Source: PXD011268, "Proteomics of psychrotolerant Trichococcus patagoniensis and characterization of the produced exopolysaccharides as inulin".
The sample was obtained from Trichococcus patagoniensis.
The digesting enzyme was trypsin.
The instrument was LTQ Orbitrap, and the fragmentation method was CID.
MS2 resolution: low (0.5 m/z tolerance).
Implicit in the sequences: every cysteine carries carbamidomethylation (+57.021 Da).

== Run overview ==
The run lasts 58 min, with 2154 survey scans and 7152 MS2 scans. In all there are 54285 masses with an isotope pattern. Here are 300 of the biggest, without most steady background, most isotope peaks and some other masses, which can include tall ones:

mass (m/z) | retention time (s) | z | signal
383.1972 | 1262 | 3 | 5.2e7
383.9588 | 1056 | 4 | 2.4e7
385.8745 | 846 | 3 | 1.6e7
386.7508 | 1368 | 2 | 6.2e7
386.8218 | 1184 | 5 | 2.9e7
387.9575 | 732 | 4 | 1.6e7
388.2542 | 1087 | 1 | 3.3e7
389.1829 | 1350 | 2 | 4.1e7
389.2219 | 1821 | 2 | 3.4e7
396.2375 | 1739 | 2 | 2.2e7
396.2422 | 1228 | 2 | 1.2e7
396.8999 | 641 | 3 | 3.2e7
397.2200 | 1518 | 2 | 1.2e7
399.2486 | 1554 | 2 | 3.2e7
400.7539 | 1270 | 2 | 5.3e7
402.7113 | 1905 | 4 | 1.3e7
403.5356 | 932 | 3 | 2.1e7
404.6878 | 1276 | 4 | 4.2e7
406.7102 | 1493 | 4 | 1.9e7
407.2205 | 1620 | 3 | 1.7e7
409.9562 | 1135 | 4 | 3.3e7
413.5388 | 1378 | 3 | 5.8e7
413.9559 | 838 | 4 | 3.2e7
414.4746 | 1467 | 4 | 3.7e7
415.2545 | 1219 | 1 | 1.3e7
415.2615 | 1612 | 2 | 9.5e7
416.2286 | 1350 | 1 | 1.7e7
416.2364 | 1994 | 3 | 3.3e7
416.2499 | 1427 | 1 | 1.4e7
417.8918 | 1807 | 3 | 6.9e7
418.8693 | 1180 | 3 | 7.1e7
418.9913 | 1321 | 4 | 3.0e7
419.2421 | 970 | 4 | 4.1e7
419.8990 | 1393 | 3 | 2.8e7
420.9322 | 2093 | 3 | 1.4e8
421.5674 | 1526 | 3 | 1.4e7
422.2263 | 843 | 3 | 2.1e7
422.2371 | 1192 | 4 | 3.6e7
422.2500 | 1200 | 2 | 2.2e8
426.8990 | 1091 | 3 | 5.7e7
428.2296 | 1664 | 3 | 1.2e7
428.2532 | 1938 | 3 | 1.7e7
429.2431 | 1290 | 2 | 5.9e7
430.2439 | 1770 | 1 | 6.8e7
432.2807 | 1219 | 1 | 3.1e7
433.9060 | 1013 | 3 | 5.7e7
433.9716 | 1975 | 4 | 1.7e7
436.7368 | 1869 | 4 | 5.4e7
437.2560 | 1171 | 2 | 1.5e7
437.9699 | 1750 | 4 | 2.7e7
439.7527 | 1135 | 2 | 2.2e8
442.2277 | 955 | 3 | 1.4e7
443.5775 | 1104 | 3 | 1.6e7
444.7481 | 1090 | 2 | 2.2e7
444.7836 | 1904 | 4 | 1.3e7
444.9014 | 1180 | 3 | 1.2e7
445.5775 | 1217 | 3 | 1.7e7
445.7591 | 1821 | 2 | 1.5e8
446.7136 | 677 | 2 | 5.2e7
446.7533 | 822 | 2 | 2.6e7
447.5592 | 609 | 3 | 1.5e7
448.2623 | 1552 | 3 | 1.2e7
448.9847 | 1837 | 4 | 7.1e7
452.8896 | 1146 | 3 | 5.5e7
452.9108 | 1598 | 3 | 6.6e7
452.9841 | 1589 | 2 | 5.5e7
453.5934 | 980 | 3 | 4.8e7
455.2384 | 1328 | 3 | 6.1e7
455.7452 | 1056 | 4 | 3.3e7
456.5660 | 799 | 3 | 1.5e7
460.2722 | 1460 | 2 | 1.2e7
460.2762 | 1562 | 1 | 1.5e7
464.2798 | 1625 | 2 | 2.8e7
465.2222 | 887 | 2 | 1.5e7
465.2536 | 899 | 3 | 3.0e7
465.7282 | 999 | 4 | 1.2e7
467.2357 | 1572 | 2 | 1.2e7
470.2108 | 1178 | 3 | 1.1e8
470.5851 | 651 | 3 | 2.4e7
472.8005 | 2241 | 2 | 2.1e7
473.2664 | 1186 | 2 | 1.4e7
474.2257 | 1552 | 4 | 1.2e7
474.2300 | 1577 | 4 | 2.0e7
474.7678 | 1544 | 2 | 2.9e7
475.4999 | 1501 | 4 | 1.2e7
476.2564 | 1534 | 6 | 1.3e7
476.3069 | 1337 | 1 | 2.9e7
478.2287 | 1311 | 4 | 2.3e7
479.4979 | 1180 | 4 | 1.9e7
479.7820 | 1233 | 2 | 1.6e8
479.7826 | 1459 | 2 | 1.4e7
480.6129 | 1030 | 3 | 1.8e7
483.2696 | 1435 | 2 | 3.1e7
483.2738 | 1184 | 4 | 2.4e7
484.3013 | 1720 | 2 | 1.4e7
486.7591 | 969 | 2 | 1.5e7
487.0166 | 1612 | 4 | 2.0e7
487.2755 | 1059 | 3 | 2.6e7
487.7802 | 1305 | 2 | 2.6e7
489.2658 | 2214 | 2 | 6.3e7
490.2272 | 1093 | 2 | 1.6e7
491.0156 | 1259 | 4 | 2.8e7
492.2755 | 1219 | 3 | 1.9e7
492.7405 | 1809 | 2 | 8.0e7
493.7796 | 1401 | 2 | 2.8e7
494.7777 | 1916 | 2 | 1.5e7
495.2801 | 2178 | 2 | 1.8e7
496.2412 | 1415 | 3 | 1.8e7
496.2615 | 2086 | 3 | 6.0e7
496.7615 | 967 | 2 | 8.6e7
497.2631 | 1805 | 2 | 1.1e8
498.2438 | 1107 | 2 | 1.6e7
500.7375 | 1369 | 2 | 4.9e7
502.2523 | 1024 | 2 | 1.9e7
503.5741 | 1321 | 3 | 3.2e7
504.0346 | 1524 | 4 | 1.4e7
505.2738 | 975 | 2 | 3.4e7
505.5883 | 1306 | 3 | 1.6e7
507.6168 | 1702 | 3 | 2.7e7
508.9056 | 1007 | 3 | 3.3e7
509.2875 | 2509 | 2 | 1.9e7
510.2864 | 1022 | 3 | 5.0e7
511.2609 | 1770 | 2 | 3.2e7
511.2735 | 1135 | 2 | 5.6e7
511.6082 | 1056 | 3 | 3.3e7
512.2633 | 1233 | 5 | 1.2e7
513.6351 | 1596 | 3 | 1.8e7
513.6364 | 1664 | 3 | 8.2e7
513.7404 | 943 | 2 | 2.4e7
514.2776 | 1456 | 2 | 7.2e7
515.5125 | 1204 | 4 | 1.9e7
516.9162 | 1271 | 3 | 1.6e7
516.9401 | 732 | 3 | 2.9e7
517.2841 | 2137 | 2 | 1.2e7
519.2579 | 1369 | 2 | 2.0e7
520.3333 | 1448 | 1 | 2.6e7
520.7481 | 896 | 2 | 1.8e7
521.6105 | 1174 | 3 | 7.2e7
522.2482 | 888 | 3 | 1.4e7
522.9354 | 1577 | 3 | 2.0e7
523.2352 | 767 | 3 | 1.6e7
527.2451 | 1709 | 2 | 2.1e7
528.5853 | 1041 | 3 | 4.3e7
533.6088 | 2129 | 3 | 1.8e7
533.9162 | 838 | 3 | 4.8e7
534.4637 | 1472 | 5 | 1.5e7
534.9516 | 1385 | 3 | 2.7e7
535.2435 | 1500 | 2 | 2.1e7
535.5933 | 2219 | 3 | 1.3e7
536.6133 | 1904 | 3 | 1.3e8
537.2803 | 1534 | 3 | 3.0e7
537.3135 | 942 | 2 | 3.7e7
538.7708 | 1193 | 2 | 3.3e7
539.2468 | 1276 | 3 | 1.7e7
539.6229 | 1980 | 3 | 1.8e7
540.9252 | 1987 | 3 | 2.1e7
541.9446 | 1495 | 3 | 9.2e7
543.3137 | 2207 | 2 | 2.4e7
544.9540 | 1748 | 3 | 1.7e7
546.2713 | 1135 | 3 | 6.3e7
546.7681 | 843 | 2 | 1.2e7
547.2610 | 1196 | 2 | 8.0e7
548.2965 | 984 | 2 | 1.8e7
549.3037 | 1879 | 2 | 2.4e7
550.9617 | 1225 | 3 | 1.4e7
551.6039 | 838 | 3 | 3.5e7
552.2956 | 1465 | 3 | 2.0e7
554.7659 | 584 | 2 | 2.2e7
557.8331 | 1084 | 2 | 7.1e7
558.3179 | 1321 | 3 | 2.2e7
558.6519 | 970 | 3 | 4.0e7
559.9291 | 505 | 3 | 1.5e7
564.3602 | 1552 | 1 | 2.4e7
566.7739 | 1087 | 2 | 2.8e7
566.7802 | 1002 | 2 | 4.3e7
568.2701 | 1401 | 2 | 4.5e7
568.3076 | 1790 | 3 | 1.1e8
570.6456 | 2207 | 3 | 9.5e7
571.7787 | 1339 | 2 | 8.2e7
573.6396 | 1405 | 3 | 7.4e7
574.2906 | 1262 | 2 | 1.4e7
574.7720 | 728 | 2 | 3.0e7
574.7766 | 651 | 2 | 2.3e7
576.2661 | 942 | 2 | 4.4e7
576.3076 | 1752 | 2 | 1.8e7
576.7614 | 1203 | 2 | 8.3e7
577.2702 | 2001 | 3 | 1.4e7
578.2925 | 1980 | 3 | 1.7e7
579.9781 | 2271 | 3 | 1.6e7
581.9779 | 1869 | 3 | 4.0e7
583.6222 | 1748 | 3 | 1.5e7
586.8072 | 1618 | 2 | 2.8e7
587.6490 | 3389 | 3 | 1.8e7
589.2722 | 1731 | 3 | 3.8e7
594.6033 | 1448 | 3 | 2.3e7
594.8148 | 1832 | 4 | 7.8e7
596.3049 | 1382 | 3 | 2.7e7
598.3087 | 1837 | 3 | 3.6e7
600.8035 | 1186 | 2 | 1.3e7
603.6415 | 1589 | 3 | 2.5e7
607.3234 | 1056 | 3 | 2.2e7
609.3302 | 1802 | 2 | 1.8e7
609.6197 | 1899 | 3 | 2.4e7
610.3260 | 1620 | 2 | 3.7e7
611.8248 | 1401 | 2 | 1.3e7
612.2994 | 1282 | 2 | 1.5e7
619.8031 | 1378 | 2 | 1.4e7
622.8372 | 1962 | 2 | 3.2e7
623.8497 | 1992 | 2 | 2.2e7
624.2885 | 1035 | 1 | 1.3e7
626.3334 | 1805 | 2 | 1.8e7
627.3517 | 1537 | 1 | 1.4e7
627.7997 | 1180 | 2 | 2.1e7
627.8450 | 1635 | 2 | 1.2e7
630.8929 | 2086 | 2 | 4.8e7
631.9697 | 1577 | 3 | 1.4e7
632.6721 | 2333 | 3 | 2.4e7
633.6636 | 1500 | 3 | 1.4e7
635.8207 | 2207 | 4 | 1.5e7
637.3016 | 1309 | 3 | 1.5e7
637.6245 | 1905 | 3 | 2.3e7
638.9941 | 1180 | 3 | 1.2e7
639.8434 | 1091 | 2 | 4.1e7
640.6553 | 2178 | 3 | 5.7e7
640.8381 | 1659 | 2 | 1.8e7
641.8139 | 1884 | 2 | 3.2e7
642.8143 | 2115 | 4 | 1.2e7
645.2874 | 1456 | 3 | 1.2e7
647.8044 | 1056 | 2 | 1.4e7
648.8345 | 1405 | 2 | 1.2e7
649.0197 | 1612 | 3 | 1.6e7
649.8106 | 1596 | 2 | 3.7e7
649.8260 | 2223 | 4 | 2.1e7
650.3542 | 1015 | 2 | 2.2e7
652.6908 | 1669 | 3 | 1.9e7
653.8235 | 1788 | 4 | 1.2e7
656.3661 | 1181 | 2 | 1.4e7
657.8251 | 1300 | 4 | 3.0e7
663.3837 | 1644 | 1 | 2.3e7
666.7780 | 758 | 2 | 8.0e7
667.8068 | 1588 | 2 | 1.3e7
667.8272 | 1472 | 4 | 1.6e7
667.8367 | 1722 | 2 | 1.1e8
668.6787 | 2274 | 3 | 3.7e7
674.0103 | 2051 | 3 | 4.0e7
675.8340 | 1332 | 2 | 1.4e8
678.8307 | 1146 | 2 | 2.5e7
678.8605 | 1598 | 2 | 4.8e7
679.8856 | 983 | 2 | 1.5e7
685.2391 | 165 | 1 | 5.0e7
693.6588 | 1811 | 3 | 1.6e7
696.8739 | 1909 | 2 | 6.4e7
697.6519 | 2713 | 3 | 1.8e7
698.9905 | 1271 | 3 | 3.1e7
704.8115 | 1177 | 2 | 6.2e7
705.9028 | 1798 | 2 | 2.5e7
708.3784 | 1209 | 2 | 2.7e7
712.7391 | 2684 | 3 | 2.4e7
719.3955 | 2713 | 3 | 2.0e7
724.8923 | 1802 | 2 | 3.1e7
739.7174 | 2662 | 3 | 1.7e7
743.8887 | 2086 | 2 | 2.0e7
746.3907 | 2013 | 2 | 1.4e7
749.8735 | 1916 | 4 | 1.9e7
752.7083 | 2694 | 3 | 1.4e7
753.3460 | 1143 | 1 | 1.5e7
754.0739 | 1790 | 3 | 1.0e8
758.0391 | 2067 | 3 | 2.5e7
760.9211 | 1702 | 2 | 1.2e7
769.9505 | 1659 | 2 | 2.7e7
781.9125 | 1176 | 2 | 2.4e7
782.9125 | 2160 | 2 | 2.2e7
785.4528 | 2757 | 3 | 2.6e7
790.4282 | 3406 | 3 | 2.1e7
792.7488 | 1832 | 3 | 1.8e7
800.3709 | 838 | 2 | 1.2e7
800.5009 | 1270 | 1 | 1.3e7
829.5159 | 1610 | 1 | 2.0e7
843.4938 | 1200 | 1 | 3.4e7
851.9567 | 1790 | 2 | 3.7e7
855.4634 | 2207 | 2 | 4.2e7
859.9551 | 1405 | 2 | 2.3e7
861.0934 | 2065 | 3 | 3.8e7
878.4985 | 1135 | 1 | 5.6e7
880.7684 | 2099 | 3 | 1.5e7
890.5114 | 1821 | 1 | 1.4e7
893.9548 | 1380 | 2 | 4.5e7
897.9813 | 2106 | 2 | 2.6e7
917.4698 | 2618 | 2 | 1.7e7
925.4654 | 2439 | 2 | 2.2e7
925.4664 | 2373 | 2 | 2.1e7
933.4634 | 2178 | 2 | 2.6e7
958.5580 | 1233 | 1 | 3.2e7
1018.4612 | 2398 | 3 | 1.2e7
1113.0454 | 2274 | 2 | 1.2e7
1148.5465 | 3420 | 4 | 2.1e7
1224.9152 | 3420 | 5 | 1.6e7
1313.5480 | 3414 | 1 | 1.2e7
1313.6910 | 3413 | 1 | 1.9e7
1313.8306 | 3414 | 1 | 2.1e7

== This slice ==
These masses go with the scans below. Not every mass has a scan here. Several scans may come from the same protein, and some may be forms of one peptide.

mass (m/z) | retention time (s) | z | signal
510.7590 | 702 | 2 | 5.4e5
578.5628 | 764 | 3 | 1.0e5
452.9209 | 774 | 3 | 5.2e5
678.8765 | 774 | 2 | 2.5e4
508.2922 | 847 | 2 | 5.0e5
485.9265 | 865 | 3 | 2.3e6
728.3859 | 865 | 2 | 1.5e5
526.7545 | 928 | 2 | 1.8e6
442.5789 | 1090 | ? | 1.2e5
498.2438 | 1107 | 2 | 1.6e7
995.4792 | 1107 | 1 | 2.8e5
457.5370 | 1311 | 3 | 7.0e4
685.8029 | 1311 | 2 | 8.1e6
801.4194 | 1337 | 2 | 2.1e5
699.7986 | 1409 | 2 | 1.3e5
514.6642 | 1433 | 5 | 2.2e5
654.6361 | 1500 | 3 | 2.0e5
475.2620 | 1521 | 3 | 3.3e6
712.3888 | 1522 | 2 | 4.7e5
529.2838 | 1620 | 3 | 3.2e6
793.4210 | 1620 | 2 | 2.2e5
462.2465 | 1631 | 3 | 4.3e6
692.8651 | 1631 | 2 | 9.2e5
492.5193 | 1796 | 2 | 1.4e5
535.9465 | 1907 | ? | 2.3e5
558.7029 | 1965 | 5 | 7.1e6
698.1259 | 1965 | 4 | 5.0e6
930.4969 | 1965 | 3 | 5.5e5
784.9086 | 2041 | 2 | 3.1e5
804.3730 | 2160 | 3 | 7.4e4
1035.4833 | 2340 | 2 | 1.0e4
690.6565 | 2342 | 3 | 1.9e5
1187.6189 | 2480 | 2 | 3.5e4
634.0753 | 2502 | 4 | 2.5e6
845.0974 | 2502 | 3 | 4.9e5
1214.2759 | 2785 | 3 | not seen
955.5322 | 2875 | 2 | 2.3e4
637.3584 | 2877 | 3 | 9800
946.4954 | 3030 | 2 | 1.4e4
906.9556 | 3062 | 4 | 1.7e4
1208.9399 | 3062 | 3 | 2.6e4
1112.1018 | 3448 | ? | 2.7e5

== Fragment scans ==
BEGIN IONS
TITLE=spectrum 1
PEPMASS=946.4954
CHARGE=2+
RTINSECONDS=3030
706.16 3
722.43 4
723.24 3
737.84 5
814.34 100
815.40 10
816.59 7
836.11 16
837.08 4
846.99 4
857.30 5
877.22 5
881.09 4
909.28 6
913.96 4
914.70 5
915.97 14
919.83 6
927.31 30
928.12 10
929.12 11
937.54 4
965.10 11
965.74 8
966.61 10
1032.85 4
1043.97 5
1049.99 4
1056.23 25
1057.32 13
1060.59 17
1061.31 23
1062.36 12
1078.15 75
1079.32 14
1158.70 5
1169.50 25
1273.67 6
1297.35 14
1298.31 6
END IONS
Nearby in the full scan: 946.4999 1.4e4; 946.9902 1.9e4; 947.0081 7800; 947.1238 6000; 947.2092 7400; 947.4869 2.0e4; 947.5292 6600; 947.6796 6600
Possible sequences: {"FINGYQIELPENWLR": "good"}
Identified fragments:
* 706.16 = b6-NH3
* 814.34 = y6
* 815.40 = y6 M+1
* 836.11 = b7
* 837.08 = b7 M+1
* 909.28 = y7-H2O
* 927.31 = y7
* 928.12 = y7 M+1
* 965.10 = b8
* 1056.23 = y8
* 1057.32 = y8 M+1
* 1061.31 = b9-NH3
* 1062.36 = b9-NH3 M+1
* 1078.15 = b9
* 1079.32 = b9 M+1
* 1169.50 = y9
* 1297.35 = y10
* 1298.31 = y10 M+1

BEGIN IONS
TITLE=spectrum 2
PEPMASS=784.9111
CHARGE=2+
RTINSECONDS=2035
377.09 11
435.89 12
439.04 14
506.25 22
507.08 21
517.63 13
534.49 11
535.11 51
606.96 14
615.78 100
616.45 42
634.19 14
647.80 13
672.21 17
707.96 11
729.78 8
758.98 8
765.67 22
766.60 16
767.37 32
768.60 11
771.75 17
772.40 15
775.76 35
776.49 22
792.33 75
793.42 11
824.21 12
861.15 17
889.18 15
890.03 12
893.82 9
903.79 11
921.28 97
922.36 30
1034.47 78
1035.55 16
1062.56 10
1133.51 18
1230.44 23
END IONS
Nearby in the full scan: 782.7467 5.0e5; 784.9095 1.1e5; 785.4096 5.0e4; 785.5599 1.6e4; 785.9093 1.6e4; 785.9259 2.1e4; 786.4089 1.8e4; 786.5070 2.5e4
Possible sequences: {"(-17.03)-QNLPVLEGTKEMAR": "firm"}
Identified fragments:
* 377.09 = y3
* 435.89 = b4
* 506.25 = y4
* 517.63 = y9++
* 535.11 = b5
* 615.78 = y11++
* 634.19 = y5
* 672.21 = y12++
* 775.76 = parent-H2O++
* 792.33 = y7
* 793.42 = y7 M+1
* 921.28 = y8
* 922.36 = y8 M+1
* 1034.47 = y9
* 1035.55 = y9 M+1
* 1133.51 = y10
* 1230.44 = y11

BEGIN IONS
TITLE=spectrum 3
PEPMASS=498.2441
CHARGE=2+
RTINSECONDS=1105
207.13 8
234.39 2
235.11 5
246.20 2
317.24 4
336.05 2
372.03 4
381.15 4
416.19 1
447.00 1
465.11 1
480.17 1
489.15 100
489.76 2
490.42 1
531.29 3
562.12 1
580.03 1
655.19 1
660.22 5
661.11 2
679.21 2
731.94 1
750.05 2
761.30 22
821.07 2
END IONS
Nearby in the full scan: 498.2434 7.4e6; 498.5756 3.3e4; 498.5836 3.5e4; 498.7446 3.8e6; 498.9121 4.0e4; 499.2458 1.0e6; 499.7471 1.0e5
Possible sequences: {"SFTEDVAAR": "firm"}
Identified fragments:
* 207.13 = a2
* 235.11 = b2
* 317.24 = y3
* 336.05 = b3
* 372.03 = y7-H2O++
* 381.15 = y7++
* 489.15 = parent-H2O++
* 531.29 = y5
* 660.22 = y6
* 679.21 = b6
* 750.05 = b7
* 761.30 = y7

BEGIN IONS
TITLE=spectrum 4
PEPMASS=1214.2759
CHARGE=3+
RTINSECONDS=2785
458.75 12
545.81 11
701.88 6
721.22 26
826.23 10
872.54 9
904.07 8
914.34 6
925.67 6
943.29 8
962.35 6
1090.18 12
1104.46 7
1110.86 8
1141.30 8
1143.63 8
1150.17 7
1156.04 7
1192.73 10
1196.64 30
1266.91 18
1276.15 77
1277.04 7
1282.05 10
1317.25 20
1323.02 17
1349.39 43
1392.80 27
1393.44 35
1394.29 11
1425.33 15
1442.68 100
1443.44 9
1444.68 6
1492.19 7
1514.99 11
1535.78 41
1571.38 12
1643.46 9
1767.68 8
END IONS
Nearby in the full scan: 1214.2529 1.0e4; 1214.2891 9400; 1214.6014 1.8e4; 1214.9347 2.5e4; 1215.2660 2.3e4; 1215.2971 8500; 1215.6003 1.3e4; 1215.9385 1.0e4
Possible sequences: {"EAGVDVSVVSM(+15.99)PSFDLFEAQDAAYKEQVLPGAVR": "good"}
Identified fragments:
* 545.81 = b11++
* 701.88 = y13++
* 943.29 = b10
* 962.35 = y26+++
* 1110.86 = y20++
* 1156.04 = b22++
* 1276.15 = y23++
* 1349.39 = y24++
* 1392.80 = b26-H2O++
* 1393.44 = y25++
* 1442.68 = y26++
* 1492.19 = y27++
* 1514.99 = b28++
* 1535.78 = y28++

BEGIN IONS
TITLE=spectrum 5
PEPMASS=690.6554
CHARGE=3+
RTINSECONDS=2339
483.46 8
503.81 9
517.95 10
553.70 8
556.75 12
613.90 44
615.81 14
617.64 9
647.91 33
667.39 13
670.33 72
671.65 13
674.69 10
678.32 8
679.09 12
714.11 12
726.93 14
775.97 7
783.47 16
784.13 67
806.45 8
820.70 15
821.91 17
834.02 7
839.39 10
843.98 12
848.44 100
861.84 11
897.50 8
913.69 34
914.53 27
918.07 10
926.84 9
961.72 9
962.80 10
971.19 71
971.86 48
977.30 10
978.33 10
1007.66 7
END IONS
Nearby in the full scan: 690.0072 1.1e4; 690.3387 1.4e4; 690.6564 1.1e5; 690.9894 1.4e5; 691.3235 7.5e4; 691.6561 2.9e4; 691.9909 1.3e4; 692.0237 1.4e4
Possible sequences: {"GADMENILNFEKDYPDAK": "firm"}
Identified fragments:
* 483.46 = y8++
* 553.70 = b10++
* 556.75 = y9++
* 613.90 = y10++
* 617.64 = b11++
* 670.33 = y11++
* 726.93 = y12++
* 784.13 = y13++
* 848.44 = y14++
* 913.69 = y15++
* 918.07 = b16-H2O++
* 926.84 = b16++
* 971.19 = y16++

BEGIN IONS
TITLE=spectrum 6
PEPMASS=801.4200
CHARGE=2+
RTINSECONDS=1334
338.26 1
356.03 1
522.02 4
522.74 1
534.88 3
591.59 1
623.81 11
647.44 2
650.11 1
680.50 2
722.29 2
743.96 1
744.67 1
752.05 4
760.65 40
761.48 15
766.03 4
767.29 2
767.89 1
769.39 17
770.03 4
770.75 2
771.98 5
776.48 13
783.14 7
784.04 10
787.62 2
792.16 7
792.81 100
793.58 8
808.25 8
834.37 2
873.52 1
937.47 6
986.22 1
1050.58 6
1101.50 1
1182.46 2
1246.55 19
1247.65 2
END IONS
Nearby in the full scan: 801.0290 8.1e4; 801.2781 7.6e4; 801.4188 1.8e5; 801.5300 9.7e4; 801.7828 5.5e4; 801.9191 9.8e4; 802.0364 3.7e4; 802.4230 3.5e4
Possible sequences: {"QNLPVLEGTKEM(+15.99)AR": "firm"}
Identified fragments:
* 522.02 = y4
* 623.81 = y11++
* 776.48 = b7-H2O
* 792.81 = parent-H2O++
* 808.25 = y7
* 937.47 = y8
* 1050.58 = y9
* 1246.55 = y11
* 1247.65 = y11 M+1

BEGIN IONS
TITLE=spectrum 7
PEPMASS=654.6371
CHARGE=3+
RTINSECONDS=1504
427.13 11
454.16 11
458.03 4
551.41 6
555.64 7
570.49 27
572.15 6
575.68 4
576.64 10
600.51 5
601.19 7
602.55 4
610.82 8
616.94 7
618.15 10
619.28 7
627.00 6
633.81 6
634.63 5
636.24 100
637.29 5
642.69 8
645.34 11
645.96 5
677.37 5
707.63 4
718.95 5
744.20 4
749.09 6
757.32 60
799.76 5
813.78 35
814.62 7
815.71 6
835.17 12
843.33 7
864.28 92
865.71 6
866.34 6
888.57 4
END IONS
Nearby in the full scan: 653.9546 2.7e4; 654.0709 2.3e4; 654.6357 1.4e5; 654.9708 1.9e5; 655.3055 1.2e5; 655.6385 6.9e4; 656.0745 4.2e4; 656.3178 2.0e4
Possible sequences: {"SFTICDQSETETLM(+15.99)KR": "good"}
Identified fragments:
* 610.82 = y10-H2O++
* 677.37 = y11++
* 757.32 = y12++ or b13++
* 813.78 = y13++
* 864.28 = y14++

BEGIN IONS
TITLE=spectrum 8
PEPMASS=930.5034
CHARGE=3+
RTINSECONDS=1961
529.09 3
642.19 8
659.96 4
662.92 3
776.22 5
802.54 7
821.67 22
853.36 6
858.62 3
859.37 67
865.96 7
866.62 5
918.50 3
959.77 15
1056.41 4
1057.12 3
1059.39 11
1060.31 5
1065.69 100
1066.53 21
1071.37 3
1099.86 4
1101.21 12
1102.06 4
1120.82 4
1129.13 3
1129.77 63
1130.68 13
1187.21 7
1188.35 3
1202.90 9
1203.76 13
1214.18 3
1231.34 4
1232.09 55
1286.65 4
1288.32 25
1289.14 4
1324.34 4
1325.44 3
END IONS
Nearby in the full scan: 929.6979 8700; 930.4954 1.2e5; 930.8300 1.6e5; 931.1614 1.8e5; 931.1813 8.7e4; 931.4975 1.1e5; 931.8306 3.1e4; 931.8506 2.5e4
Possible sequences: {"TIIGFGAPDAGTHKVHGAPLGAEGVAFAK": "firm"}
Identified fragments:
* 659.96 = b7
* 776.22 = y16++
* 859.37 = y27+++
* 865.96 = b18++
* 959.77 = y20++
* 1059.39 = y11
* 1060.31 = y11 M+1
* 1065.69 = y22++
* 1101.21 = b12
* 1102.06 = b12 M+1
* 1129.77 = y24++
* 1187.21 = y13
* 1188.35 = y13 M+1
* 1202.90 = y25++
* 1203.76 = b26-H2O++
* 1232.09 = y26++
* 1286.65 = b27++
* 1288.32 = y27++
* 1324.34 = y14
* 1325.44 = y14 M+1

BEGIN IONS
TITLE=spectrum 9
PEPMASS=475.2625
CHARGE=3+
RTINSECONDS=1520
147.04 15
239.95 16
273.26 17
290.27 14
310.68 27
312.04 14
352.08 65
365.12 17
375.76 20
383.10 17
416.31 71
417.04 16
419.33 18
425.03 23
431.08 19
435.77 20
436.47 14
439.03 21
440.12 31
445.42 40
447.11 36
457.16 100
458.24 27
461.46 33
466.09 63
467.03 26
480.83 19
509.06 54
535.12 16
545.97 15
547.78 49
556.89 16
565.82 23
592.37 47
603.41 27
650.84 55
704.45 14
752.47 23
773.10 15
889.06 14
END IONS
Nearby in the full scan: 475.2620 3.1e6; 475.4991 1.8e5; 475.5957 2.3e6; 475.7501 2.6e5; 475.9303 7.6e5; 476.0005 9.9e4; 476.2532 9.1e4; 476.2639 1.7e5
Possible sequences: {"VHGAPLGAEGVAFAK": "firm"}
Identified fragments:
* 147.04 = y1
* 352.08 = b8++
* 365.12 = y3 or b4
* 417.04 = b9++
* 419.33 = y4-NH3
* 425.03 = y9++
* 445.42 = b10++
* 535.12 = y5
* 556.89 = y12-H2O++
* 565.82 = y12++
* 592.37 = y6

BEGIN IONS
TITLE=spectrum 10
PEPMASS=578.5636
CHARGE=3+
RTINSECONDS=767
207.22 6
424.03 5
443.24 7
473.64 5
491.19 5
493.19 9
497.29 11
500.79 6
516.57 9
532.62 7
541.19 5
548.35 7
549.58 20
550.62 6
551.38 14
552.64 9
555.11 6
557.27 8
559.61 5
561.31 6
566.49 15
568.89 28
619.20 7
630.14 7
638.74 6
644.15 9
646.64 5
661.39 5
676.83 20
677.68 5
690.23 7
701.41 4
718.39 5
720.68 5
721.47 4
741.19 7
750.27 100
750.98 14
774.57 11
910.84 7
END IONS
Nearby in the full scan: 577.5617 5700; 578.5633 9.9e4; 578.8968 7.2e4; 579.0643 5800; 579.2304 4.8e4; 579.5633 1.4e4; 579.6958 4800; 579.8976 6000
Possible sequences: {"SFM(+15.99)DEDQM(+15.99)EEERR": "firm"}
Identified fragments:
* 207.22 = a2
* 443.24 = y3-NH3
* 497.29 = y7++ or b4
* 549.58 = y12+++
* 619.20 = y9++
* 676.83 = y10++
* 701.41 = y5-NH3
* 718.39 = y5
* 741.19 = b6
* 750.27 = y11++

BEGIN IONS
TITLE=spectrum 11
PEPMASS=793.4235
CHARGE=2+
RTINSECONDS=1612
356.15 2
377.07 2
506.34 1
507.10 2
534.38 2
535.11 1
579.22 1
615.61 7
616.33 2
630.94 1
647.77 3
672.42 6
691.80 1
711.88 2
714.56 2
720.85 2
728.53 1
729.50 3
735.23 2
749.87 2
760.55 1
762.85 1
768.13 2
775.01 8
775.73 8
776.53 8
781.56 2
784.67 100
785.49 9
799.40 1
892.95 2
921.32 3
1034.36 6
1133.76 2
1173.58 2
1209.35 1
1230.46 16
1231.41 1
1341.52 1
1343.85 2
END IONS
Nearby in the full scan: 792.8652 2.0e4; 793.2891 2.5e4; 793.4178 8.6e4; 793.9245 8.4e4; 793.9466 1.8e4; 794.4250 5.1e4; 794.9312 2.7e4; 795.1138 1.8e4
Against scan 6, the neutral mass is about 15.99 Da lighter. Moved by the same mass, divided by the ion's charge: that scan's y8 to 921.32, y9 to 1034.36, y11 to 1230.46, y11++ to 615.61.
Possible sequences: {"QNLPVLEGTKEMAR": "firm"}
Identified fragments:
* 356.15 = b3
* 377.07 = y3
* 615.61 = y11++
* 672.42 = y12++
* 729.50 = y13++
* 735.23 = y6
* 776.53 = b7-H2O
* 784.67 = parent-H2O++
* 921.32 = y8
* 1034.36 = y9
* 1230.46 = y11
* 1231.41 = y11 M+1
* 1343.85 = y12

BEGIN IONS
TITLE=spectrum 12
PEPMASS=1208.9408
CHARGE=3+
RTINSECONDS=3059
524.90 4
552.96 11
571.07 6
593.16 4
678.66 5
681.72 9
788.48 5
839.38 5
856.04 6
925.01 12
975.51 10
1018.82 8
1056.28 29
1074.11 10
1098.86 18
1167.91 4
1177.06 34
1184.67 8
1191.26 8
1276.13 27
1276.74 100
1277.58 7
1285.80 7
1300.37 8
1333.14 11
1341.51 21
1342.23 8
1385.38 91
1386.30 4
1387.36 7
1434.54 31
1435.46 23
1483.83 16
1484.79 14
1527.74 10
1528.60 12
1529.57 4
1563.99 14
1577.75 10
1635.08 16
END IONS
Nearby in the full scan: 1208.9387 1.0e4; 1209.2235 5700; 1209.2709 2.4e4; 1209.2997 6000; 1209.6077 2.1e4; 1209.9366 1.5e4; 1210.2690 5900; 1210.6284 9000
Relative to scan 4, this peptide measures about 16.01 Da lighter. Recurring here: that scan's y23++. Moved by the same mass, divided by the ion's charge: that scan's y24++ to 1341.51, y25++ to 1385.38, y26++ to 1434.54, y28++ to 1527.74.
Possible sequences: {"EAGVDVSVVSMPSFDLFEAQDAAYKEQVLPGAVR": "good"}
Identified fragments:
* 571.07 = b6
* 839.38 = y8
* 1018.82 = y28+++
* 1276.13 = y23++
* 1333.14 = y24-NH3++ or y24-H2O++
* 1341.51 = y24++
* 1385.38 = y25++
* 1434.54 = y26++
* 1527.74 = y28++
* 1563.99 = b29++
* 1577.75 = y29++
* 1635.08 = y30++

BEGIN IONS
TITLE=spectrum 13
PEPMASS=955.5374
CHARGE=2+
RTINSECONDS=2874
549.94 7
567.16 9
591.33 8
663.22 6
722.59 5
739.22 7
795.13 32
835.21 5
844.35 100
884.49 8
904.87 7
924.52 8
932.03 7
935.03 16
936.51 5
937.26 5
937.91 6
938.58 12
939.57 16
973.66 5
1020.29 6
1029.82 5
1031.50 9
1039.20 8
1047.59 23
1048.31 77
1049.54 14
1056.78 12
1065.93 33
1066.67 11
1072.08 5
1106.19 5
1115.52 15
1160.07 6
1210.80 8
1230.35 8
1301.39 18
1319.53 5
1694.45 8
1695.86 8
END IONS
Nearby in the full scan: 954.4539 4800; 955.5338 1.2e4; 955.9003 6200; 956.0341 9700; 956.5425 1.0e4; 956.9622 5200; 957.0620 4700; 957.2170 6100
Possible sequences: {"ILNLLIDGTIPGVETEGR": "good"}
Identified fragments:
* 567.16 = b5
* 591.33 = y5
* 795.13 = b7
* 844.35 = y8
* 936.51 = b9-NH3
* 939.57 = y9-H2O
* 1066.67 = b10
* 1115.52 = y11
* 1230.35 = y12
* 1319.53 = b13

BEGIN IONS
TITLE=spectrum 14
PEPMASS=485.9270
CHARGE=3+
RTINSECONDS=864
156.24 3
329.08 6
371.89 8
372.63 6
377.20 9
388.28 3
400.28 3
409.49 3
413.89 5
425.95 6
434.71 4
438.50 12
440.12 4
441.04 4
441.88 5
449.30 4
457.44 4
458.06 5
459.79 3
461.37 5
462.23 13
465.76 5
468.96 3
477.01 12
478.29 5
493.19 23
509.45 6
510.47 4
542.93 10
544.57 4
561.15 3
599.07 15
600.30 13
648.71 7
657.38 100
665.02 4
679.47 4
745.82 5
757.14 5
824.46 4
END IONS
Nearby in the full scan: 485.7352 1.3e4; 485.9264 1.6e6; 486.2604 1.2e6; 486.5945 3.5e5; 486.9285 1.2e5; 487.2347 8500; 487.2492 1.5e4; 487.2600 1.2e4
Possible sequences: {"AANDVIQNNVNRK": "good"}
Identified fragments:
* 372.63 = y6++
* 400.28 = y3-NH3
* 413.89 = b8++
* 493.19 = y8++
* 542.93 = y9++
* 657.38 = y11++

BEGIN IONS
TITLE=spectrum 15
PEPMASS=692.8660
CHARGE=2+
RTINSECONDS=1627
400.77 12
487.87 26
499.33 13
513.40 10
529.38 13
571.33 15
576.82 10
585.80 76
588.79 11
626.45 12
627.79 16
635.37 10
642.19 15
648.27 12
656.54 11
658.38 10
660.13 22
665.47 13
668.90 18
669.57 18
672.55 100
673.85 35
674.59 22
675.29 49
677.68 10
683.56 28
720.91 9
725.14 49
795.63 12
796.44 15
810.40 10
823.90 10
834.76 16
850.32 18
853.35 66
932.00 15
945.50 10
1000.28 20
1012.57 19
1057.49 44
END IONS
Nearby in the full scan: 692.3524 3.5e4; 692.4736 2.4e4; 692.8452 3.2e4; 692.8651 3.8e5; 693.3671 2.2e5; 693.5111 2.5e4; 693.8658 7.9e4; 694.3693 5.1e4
Compared with scan 8, this peptide measures about 1404.77 Da lighter. The peaks in common include that scan's b7. Shifted by that mass, divided by the ion's charge: that scan's y26++ to 529.38 (y11++ here), y27++ to 585.80 (y12++ here).
Possible sequences: {"TIIGFGAPDAGTHK": "firm"}
Identified fragments:
* 529.38 = y11++
* 585.80 = y12++
* 642.19 = b7-H2O or y13++
* 660.13 = b7
* 683.56 = parent-H2O++
* 725.14 = y7
* 796.44 = y8
* 853.35 = y9
* 1000.28 = y10 or b11
* 1057.49 = y11

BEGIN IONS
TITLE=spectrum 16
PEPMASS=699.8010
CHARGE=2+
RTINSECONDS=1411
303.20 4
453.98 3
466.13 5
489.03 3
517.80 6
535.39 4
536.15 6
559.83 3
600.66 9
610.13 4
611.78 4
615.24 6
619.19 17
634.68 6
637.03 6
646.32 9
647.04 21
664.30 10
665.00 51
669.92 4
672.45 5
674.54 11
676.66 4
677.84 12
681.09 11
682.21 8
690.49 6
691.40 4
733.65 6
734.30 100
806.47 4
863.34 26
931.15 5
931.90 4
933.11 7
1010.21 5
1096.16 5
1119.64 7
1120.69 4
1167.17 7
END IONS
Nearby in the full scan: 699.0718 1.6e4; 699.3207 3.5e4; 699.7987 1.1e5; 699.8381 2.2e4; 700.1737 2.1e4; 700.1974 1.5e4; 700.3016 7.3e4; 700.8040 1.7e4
Possible sequences: {"SAS(+27.99)DFEPGNYAGR": "tentative", "S(+27.99)ASDFEPGNYAGR": "tentative"}
The fragments leave the site open.
Identified fragments under the best match:
* 466.13 = y4
* 536.15 = b5
* 647.04 = b6-H2O
* 665.00 = b6
* 734.30 = y7
* 863.34 = y8
* 933.11 = b9
* 1010.21 = y9
* 1096.16 = b10
* 1167.17 = b11

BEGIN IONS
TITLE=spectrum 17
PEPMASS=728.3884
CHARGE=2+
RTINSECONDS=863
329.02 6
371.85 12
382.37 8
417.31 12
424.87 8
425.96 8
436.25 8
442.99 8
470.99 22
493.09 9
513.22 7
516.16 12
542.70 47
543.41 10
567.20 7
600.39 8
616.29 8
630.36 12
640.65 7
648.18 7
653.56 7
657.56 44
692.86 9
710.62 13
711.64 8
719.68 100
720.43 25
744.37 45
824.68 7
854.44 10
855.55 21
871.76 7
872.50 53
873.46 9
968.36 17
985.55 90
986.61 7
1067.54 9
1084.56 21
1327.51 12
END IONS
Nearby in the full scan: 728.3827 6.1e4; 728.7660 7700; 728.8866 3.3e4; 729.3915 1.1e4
Possible sequences: {"AANDVIQNNVNRK": "firm"}
Identified fragments:
* 371.85 = b4
* 417.31 = y3
* 470.99 = b5
* 516.16 = y4
* 542.70 = y9++
* 567.20 = b6-NH3
* 600.39 = y10++
* 630.36 = y5
* 657.56 = y11++
* 692.86 = y12++
* 719.68 = parent-H2O++
* 744.37 = y6
* 854.44 = y7-H2O
* 855.55 = y7-NH3
* 872.50 = y7
* 873.46 = y7 M+1
* 968.36 = y8-NH3
* 985.55 = y8
* 986.61 = y8 M+1
* 1067.54 = y9-NH3
* 1084.56 = y9

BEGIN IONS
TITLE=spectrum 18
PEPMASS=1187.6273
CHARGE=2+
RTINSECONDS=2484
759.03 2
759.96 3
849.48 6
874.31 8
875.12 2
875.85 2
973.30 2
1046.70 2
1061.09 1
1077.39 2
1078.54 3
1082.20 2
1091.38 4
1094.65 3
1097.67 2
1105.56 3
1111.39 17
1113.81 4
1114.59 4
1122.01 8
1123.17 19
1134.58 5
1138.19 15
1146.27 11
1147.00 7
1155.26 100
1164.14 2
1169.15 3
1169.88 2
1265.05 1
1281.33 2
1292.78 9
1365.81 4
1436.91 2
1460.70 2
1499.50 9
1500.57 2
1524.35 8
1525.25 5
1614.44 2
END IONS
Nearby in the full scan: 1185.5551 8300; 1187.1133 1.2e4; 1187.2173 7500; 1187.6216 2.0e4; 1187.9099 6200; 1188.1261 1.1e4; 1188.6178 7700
Possible sequences: none found

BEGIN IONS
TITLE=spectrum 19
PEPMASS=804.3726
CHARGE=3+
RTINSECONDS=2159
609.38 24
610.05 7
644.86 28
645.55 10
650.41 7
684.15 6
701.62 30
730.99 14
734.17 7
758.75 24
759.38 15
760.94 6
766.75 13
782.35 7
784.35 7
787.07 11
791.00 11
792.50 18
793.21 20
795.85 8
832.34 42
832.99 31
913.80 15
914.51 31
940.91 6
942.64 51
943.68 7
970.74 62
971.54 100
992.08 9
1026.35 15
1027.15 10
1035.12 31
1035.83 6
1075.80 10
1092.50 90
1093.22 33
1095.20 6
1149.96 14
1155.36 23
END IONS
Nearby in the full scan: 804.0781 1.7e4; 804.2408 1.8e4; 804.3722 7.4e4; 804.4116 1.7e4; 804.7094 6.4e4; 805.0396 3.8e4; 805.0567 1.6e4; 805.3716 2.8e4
Possible sequences: {"LNDQGGYFDLAPTDLGENCRR": "firm"}
Identified fragments:
* 609.38 = y10++
* 644.86 = y11++
* 701.62 = y12++
* 734.17 = y5
* 758.75 = y13++
* 766.75 = y20+++
* 832.34 = y14++
* 913.80 = y15++
* 942.64 = y16++
* 970.74 = y17++
* 1035.12 = y18++
* 1092.50 = y19++
* 1149.96 = y20++

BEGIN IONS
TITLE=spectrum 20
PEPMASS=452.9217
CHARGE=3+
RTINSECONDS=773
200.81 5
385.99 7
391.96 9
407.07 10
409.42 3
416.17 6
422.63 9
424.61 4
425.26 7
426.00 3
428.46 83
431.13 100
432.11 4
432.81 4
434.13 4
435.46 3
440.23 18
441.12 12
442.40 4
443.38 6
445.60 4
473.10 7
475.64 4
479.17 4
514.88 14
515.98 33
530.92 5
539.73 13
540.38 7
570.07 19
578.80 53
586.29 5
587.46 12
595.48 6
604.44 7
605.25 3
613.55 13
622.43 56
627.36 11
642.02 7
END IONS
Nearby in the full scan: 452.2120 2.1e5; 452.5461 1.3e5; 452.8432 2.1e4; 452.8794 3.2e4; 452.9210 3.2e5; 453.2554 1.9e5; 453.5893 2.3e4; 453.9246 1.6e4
Possible sequences: {"ISQAKNELQTPK": "firm"}
Identified fragments:
* 514.88 = y9++
* 578.80 = y10++
* 586.29 = y5
* 613.55 = y11-H2O++
* 622.43 = y11++

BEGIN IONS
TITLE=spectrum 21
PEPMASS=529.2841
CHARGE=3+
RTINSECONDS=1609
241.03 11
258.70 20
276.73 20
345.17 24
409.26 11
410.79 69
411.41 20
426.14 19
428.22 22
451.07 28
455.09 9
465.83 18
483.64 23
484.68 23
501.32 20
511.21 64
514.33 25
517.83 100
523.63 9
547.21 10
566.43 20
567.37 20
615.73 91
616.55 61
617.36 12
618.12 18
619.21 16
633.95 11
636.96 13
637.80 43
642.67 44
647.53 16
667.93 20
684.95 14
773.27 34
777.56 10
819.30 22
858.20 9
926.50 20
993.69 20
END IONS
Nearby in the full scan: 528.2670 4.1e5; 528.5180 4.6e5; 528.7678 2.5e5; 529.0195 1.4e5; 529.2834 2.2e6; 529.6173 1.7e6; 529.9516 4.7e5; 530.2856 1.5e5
Possible sequences: {"QNLPVLEGTKEMAR": "good"}
Identified fragments:
* 410.79 = y11+++
* 426.14 = b8++
* 517.83 = y9++
* 523.63 = parent-H2O+++
* 615.73 = y11++

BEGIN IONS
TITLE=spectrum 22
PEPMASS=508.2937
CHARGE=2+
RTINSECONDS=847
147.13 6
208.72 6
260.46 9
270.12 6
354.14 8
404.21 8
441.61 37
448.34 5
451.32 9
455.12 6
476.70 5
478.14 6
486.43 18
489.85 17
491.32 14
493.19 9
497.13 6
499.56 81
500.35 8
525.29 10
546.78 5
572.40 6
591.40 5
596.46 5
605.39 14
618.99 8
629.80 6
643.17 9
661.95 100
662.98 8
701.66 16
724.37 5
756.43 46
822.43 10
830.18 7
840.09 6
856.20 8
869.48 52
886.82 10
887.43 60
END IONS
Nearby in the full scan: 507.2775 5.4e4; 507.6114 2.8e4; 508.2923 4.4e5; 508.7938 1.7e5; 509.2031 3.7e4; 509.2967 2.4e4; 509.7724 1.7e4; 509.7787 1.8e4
Possible sequences: {"KGEQEALIK": "firm"}
Identified fragments:
* 147.13 = y1
* 260.46 = y2
* 499.56 = parent-H2O++
* 572.40 = b5
* 643.17 = b6
* 701.66 = y6
* 756.43 = b7
* 869.48 = b8
* 887.43 = y8

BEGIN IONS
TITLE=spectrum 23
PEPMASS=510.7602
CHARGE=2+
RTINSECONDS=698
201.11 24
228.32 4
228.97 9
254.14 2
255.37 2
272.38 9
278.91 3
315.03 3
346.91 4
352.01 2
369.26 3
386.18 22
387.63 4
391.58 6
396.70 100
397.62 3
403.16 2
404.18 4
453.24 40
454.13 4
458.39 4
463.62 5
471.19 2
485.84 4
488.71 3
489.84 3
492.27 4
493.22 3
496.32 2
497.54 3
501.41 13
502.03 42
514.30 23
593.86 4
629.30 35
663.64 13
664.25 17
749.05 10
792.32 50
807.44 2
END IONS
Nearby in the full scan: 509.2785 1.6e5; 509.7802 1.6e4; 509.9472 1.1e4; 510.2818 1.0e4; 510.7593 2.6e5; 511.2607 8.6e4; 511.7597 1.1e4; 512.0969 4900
Possible sequences: {"DIYDKNPR": "firm"}
Identified fragments:
* 201.11 = a2
* 228.97 = b2
* 254.14 = y2-H2O
* 272.38 = y2
* 369.26 = y3-NH3
* 386.18 = y3
* 396.70 = y6++
* 453.24 = y7++
* 496.32 = y4-H2O
* 502.03 = parent-H2O++
* 514.30 = y4
* 629.30 = y5
* 749.05 = b6
* 792.32 = y6

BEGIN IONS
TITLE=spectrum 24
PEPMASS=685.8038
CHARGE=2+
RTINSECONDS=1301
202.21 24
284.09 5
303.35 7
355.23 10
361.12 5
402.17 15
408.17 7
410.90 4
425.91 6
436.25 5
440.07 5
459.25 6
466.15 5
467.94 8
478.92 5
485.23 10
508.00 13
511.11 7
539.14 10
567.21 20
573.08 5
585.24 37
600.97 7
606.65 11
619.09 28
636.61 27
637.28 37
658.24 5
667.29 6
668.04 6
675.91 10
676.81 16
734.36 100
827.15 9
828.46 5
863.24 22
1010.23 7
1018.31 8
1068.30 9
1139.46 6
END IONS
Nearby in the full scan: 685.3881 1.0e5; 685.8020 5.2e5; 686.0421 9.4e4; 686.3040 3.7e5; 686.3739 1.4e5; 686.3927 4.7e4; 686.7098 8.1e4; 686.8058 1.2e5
Possible sequences: {"SASDFEPGNYAGR": "firm"}
Identified fragments:
* 303.35 = y3
* 361.12 = b4
* 466.15 = y4
* 508.00 = b5
* 606.65 = y11++
* 619.09 = b6-H2O
* 637.28 = y6
* 676.81 = parent-H2O++
* 734.36 = y7
* 863.24 = y8
* 1068.30 = b10
* 1139.46 = b11

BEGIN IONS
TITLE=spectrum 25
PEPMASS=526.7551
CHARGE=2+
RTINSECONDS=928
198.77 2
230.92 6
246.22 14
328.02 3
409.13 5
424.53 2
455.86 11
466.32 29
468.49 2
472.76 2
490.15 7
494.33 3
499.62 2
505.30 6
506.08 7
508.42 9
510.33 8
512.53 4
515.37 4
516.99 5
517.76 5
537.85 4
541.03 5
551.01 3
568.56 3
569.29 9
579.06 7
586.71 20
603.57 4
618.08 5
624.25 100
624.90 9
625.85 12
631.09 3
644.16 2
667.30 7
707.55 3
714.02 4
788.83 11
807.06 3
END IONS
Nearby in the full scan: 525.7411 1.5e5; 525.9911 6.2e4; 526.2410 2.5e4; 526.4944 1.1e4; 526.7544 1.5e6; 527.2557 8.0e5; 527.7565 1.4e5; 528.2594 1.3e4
Possible sequences: {"ESEQLGYAR": "good"}
Identified fragments:
* 246.22 = y2
* 328.02 = b3-H2O
* 409.13 = y3
* 466.32 = y4
* 517.76 = parent-H2O++
* 569.29 = b5-H2O
* 644.16 = b6

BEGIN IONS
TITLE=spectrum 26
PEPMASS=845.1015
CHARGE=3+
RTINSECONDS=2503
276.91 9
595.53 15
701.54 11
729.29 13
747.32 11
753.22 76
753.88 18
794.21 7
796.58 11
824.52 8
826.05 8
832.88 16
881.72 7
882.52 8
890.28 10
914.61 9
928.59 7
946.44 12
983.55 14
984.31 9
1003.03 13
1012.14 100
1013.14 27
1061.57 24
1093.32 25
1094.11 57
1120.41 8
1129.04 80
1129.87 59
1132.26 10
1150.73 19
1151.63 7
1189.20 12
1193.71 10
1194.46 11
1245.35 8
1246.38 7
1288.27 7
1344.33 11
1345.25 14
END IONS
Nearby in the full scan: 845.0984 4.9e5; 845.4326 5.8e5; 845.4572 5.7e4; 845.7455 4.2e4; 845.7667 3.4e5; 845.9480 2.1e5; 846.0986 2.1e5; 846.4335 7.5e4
Possible sequences: {"FEAYGWQHILVKDGNDLEAISK": "firm"}
Identified fragments:
* 276.91 = b2
* 595.53 = y11++
* 701.54 = y13++
* 729.29 = y19+++
* 753.22 = y20+++
* 753.88 = b6
* 794.21 = b13++
* 826.05 = y15++
* 890.28 = y16++
* 946.44 = y9
* 983.55 = y17++
* 1003.03 = y18-H2O++
* 1012.14 = y18++
* 1093.32 = y19++
* 1094.11 = b19++
* 1129.04 = y20++
* 1132.26 = b9
* 1150.73 = b20++
* 1189.20 = y11
* 1194.46 = b21++
* 1245.35 = b10
* 1246.38 = b10 M+1
* 1288.27 = y12
* 1344.33 = b11

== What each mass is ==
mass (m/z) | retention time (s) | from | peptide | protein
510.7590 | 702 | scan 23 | DIYDKNPR | Alpha-1,4 glucan phosphorylase (A0A2T5IN29)
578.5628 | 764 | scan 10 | SFM(+15.99)DEDQM(+15.99)EEERR | ATP-dependent DNA helicase (A0A2T5IMH2)
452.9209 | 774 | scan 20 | ISQAKNELQTPK | ATP-dependent DNA helicase (A0A2T5IMH2)
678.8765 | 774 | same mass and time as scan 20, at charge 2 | ISQAKNELQTPK | ATP-dependent DNA helicase (A0A2T5IMH2)
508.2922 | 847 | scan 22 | KGEQEALIK | Cyclic-di-AMP phosphodiesterase (A0A2T5IIK3)
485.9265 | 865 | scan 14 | AANDVIQNNVNRK | ATP-dependent DNA helicase (A0A2T5IMH2)
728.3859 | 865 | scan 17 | AANDVIQNNVNRK | ATP-dependent DNA helicase (A0A2T5IMH2)
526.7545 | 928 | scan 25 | ESEQLGYAR | ATP-dependent DNA helicase (A0A2T5IMH2)
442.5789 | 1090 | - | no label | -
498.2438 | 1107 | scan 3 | SFTEDVAAR | Transketolase (A0A2T5ID67)
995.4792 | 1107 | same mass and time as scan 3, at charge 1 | SFTEDVAAR | Transketolase (A0A2T5ID67)
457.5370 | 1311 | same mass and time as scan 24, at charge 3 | SASDFEPGNYAGR | Transketolase (A0A2T5ID67)
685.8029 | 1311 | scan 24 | SASDFEPGNYAGR | Transketolase (A0A2T5ID67)
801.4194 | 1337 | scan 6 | QNLPVLEGTKEM(+15.99)AR | Transketolase (A0A2T5ID67)
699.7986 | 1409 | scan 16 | SAS(+27.99)DFEPGNYAGR (site uncertain) | Transketolase (A0A2T5ID67)
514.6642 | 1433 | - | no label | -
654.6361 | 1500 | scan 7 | SFTICDQSETETLM(+15.99)KR | ATP-dependent DNA helicase (A0A2T5IMH2)
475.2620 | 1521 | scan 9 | VHGAPLGAEGVAFAK | Transketolase (A0A2T5ID67)
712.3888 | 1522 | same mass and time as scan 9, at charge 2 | VHGAPLGAEGVAFAK | Transketolase (A0A2T5ID67)
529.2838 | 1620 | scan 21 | QNLPVLEGTKEMAR | Transketolase (A0A2T5ID67)
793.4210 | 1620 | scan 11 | QNLPVLEGTKEMAR | Transketolase (A0A2T5ID67)
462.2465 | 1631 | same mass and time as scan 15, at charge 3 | TIIGFGAPDAGTHK | Transketolase (A0A2T5ID67)
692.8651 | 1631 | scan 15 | TIIGFGAPDAGTHK | Transketolase (A0A2T5ID67)
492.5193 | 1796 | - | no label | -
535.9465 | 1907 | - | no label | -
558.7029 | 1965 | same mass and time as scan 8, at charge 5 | TIIGFGAPDAGTHKVHGAPLGAEGVAFAK | Transketolase (A0A2T5ID67)
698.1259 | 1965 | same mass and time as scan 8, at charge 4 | TIIGFGAPDAGTHKVHGAPLGAEGVAFAK | Transketolase (A0A2T5ID67)
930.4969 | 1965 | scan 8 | TIIGFGAPDAGTHKVHGAPLGAEGVAFAK | Transketolase (A0A2T5ID67)
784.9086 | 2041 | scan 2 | (-17.03)-QNLPVLEGTKEMAR | Transketolase (A0A2T5ID67)
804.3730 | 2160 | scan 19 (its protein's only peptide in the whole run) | LNDQGGYFDLAPTDLGENCRR | Glutamine synthetase (A0A2T5IJL2) (rests on one peptide)
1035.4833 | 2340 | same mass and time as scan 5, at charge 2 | GADMENILNFEKDYPDAK | ATP-dependent DNA helicase (A0A2T5IMH2)
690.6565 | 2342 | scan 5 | GADMENILNFEKDYPDAK | ATP-dependent DNA helicase (A0A2T5IMH2)
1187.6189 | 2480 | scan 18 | no label | -
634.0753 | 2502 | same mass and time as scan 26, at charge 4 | FEAYGWQHILVKDGNDLEAISK | Transketolase (A0A2T5ID67)
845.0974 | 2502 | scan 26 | FEAYGWQHILVKDGNDLEAISK | Transketolase (A0A2T5ID67)
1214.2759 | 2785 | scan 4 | EAGVDVSVVSM(+15.99)PSFDLFEAQDAAYKEQVLPGAVR | Transketolase (A0A2T5ID67)
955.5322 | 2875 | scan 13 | ILNLLIDGTIPGVETEGR | Alpha-1,4 glucan phosphorylase (A0A2T5IN29)
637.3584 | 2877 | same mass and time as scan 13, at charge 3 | ILNLLIDGTIPGVETEGR | Alpha-1,4 glucan phosphorylase (A0A2T5IN29)
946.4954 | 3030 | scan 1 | FINGYQIELPENWLR | Alpha-1,4 glucan phosphorylase (A0A2T5IN29)
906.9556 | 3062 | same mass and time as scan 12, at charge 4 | EAGVDVSVVSMPSFDLFEAQDAAYKEQVLPGAVR | Transketolase (A0A2T5ID67)
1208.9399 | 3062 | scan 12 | EAGVDVSVVSMPSFDLFEAQDAAYKEQVLPGAVR | Transketolase (A0A2T5ID67)
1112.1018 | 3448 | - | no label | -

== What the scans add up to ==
- Scans 1, 13 and 23: 3 peptides of Alpha-1,4 glucan phosphorylase (C8U37_105122, A0A2T5IN29). These scans cover residues 151-165, 698-705 and 709-726 of its 799 residues.
- Scans 2, 3, 4, 6, 8, 9, 11, 12, 15, 16, 21, 24 and 26: 8 peptides of Transketolase (C8U37_12017, A0A2T5ID67). These scans cover residues 198-228, 247-275, 391-403, 521-534 and 575-608 of its 667 residues.
- Scans 5, 7, 10, 14, 17, 20 and 25: 6 peptides of ATP-dependent DNA helicase (C8U37_10698, A0A2T5IMH2). These scans cover residues 102-126, 147-158, 260-277, 294-306 and 586-598 of its 757 residues.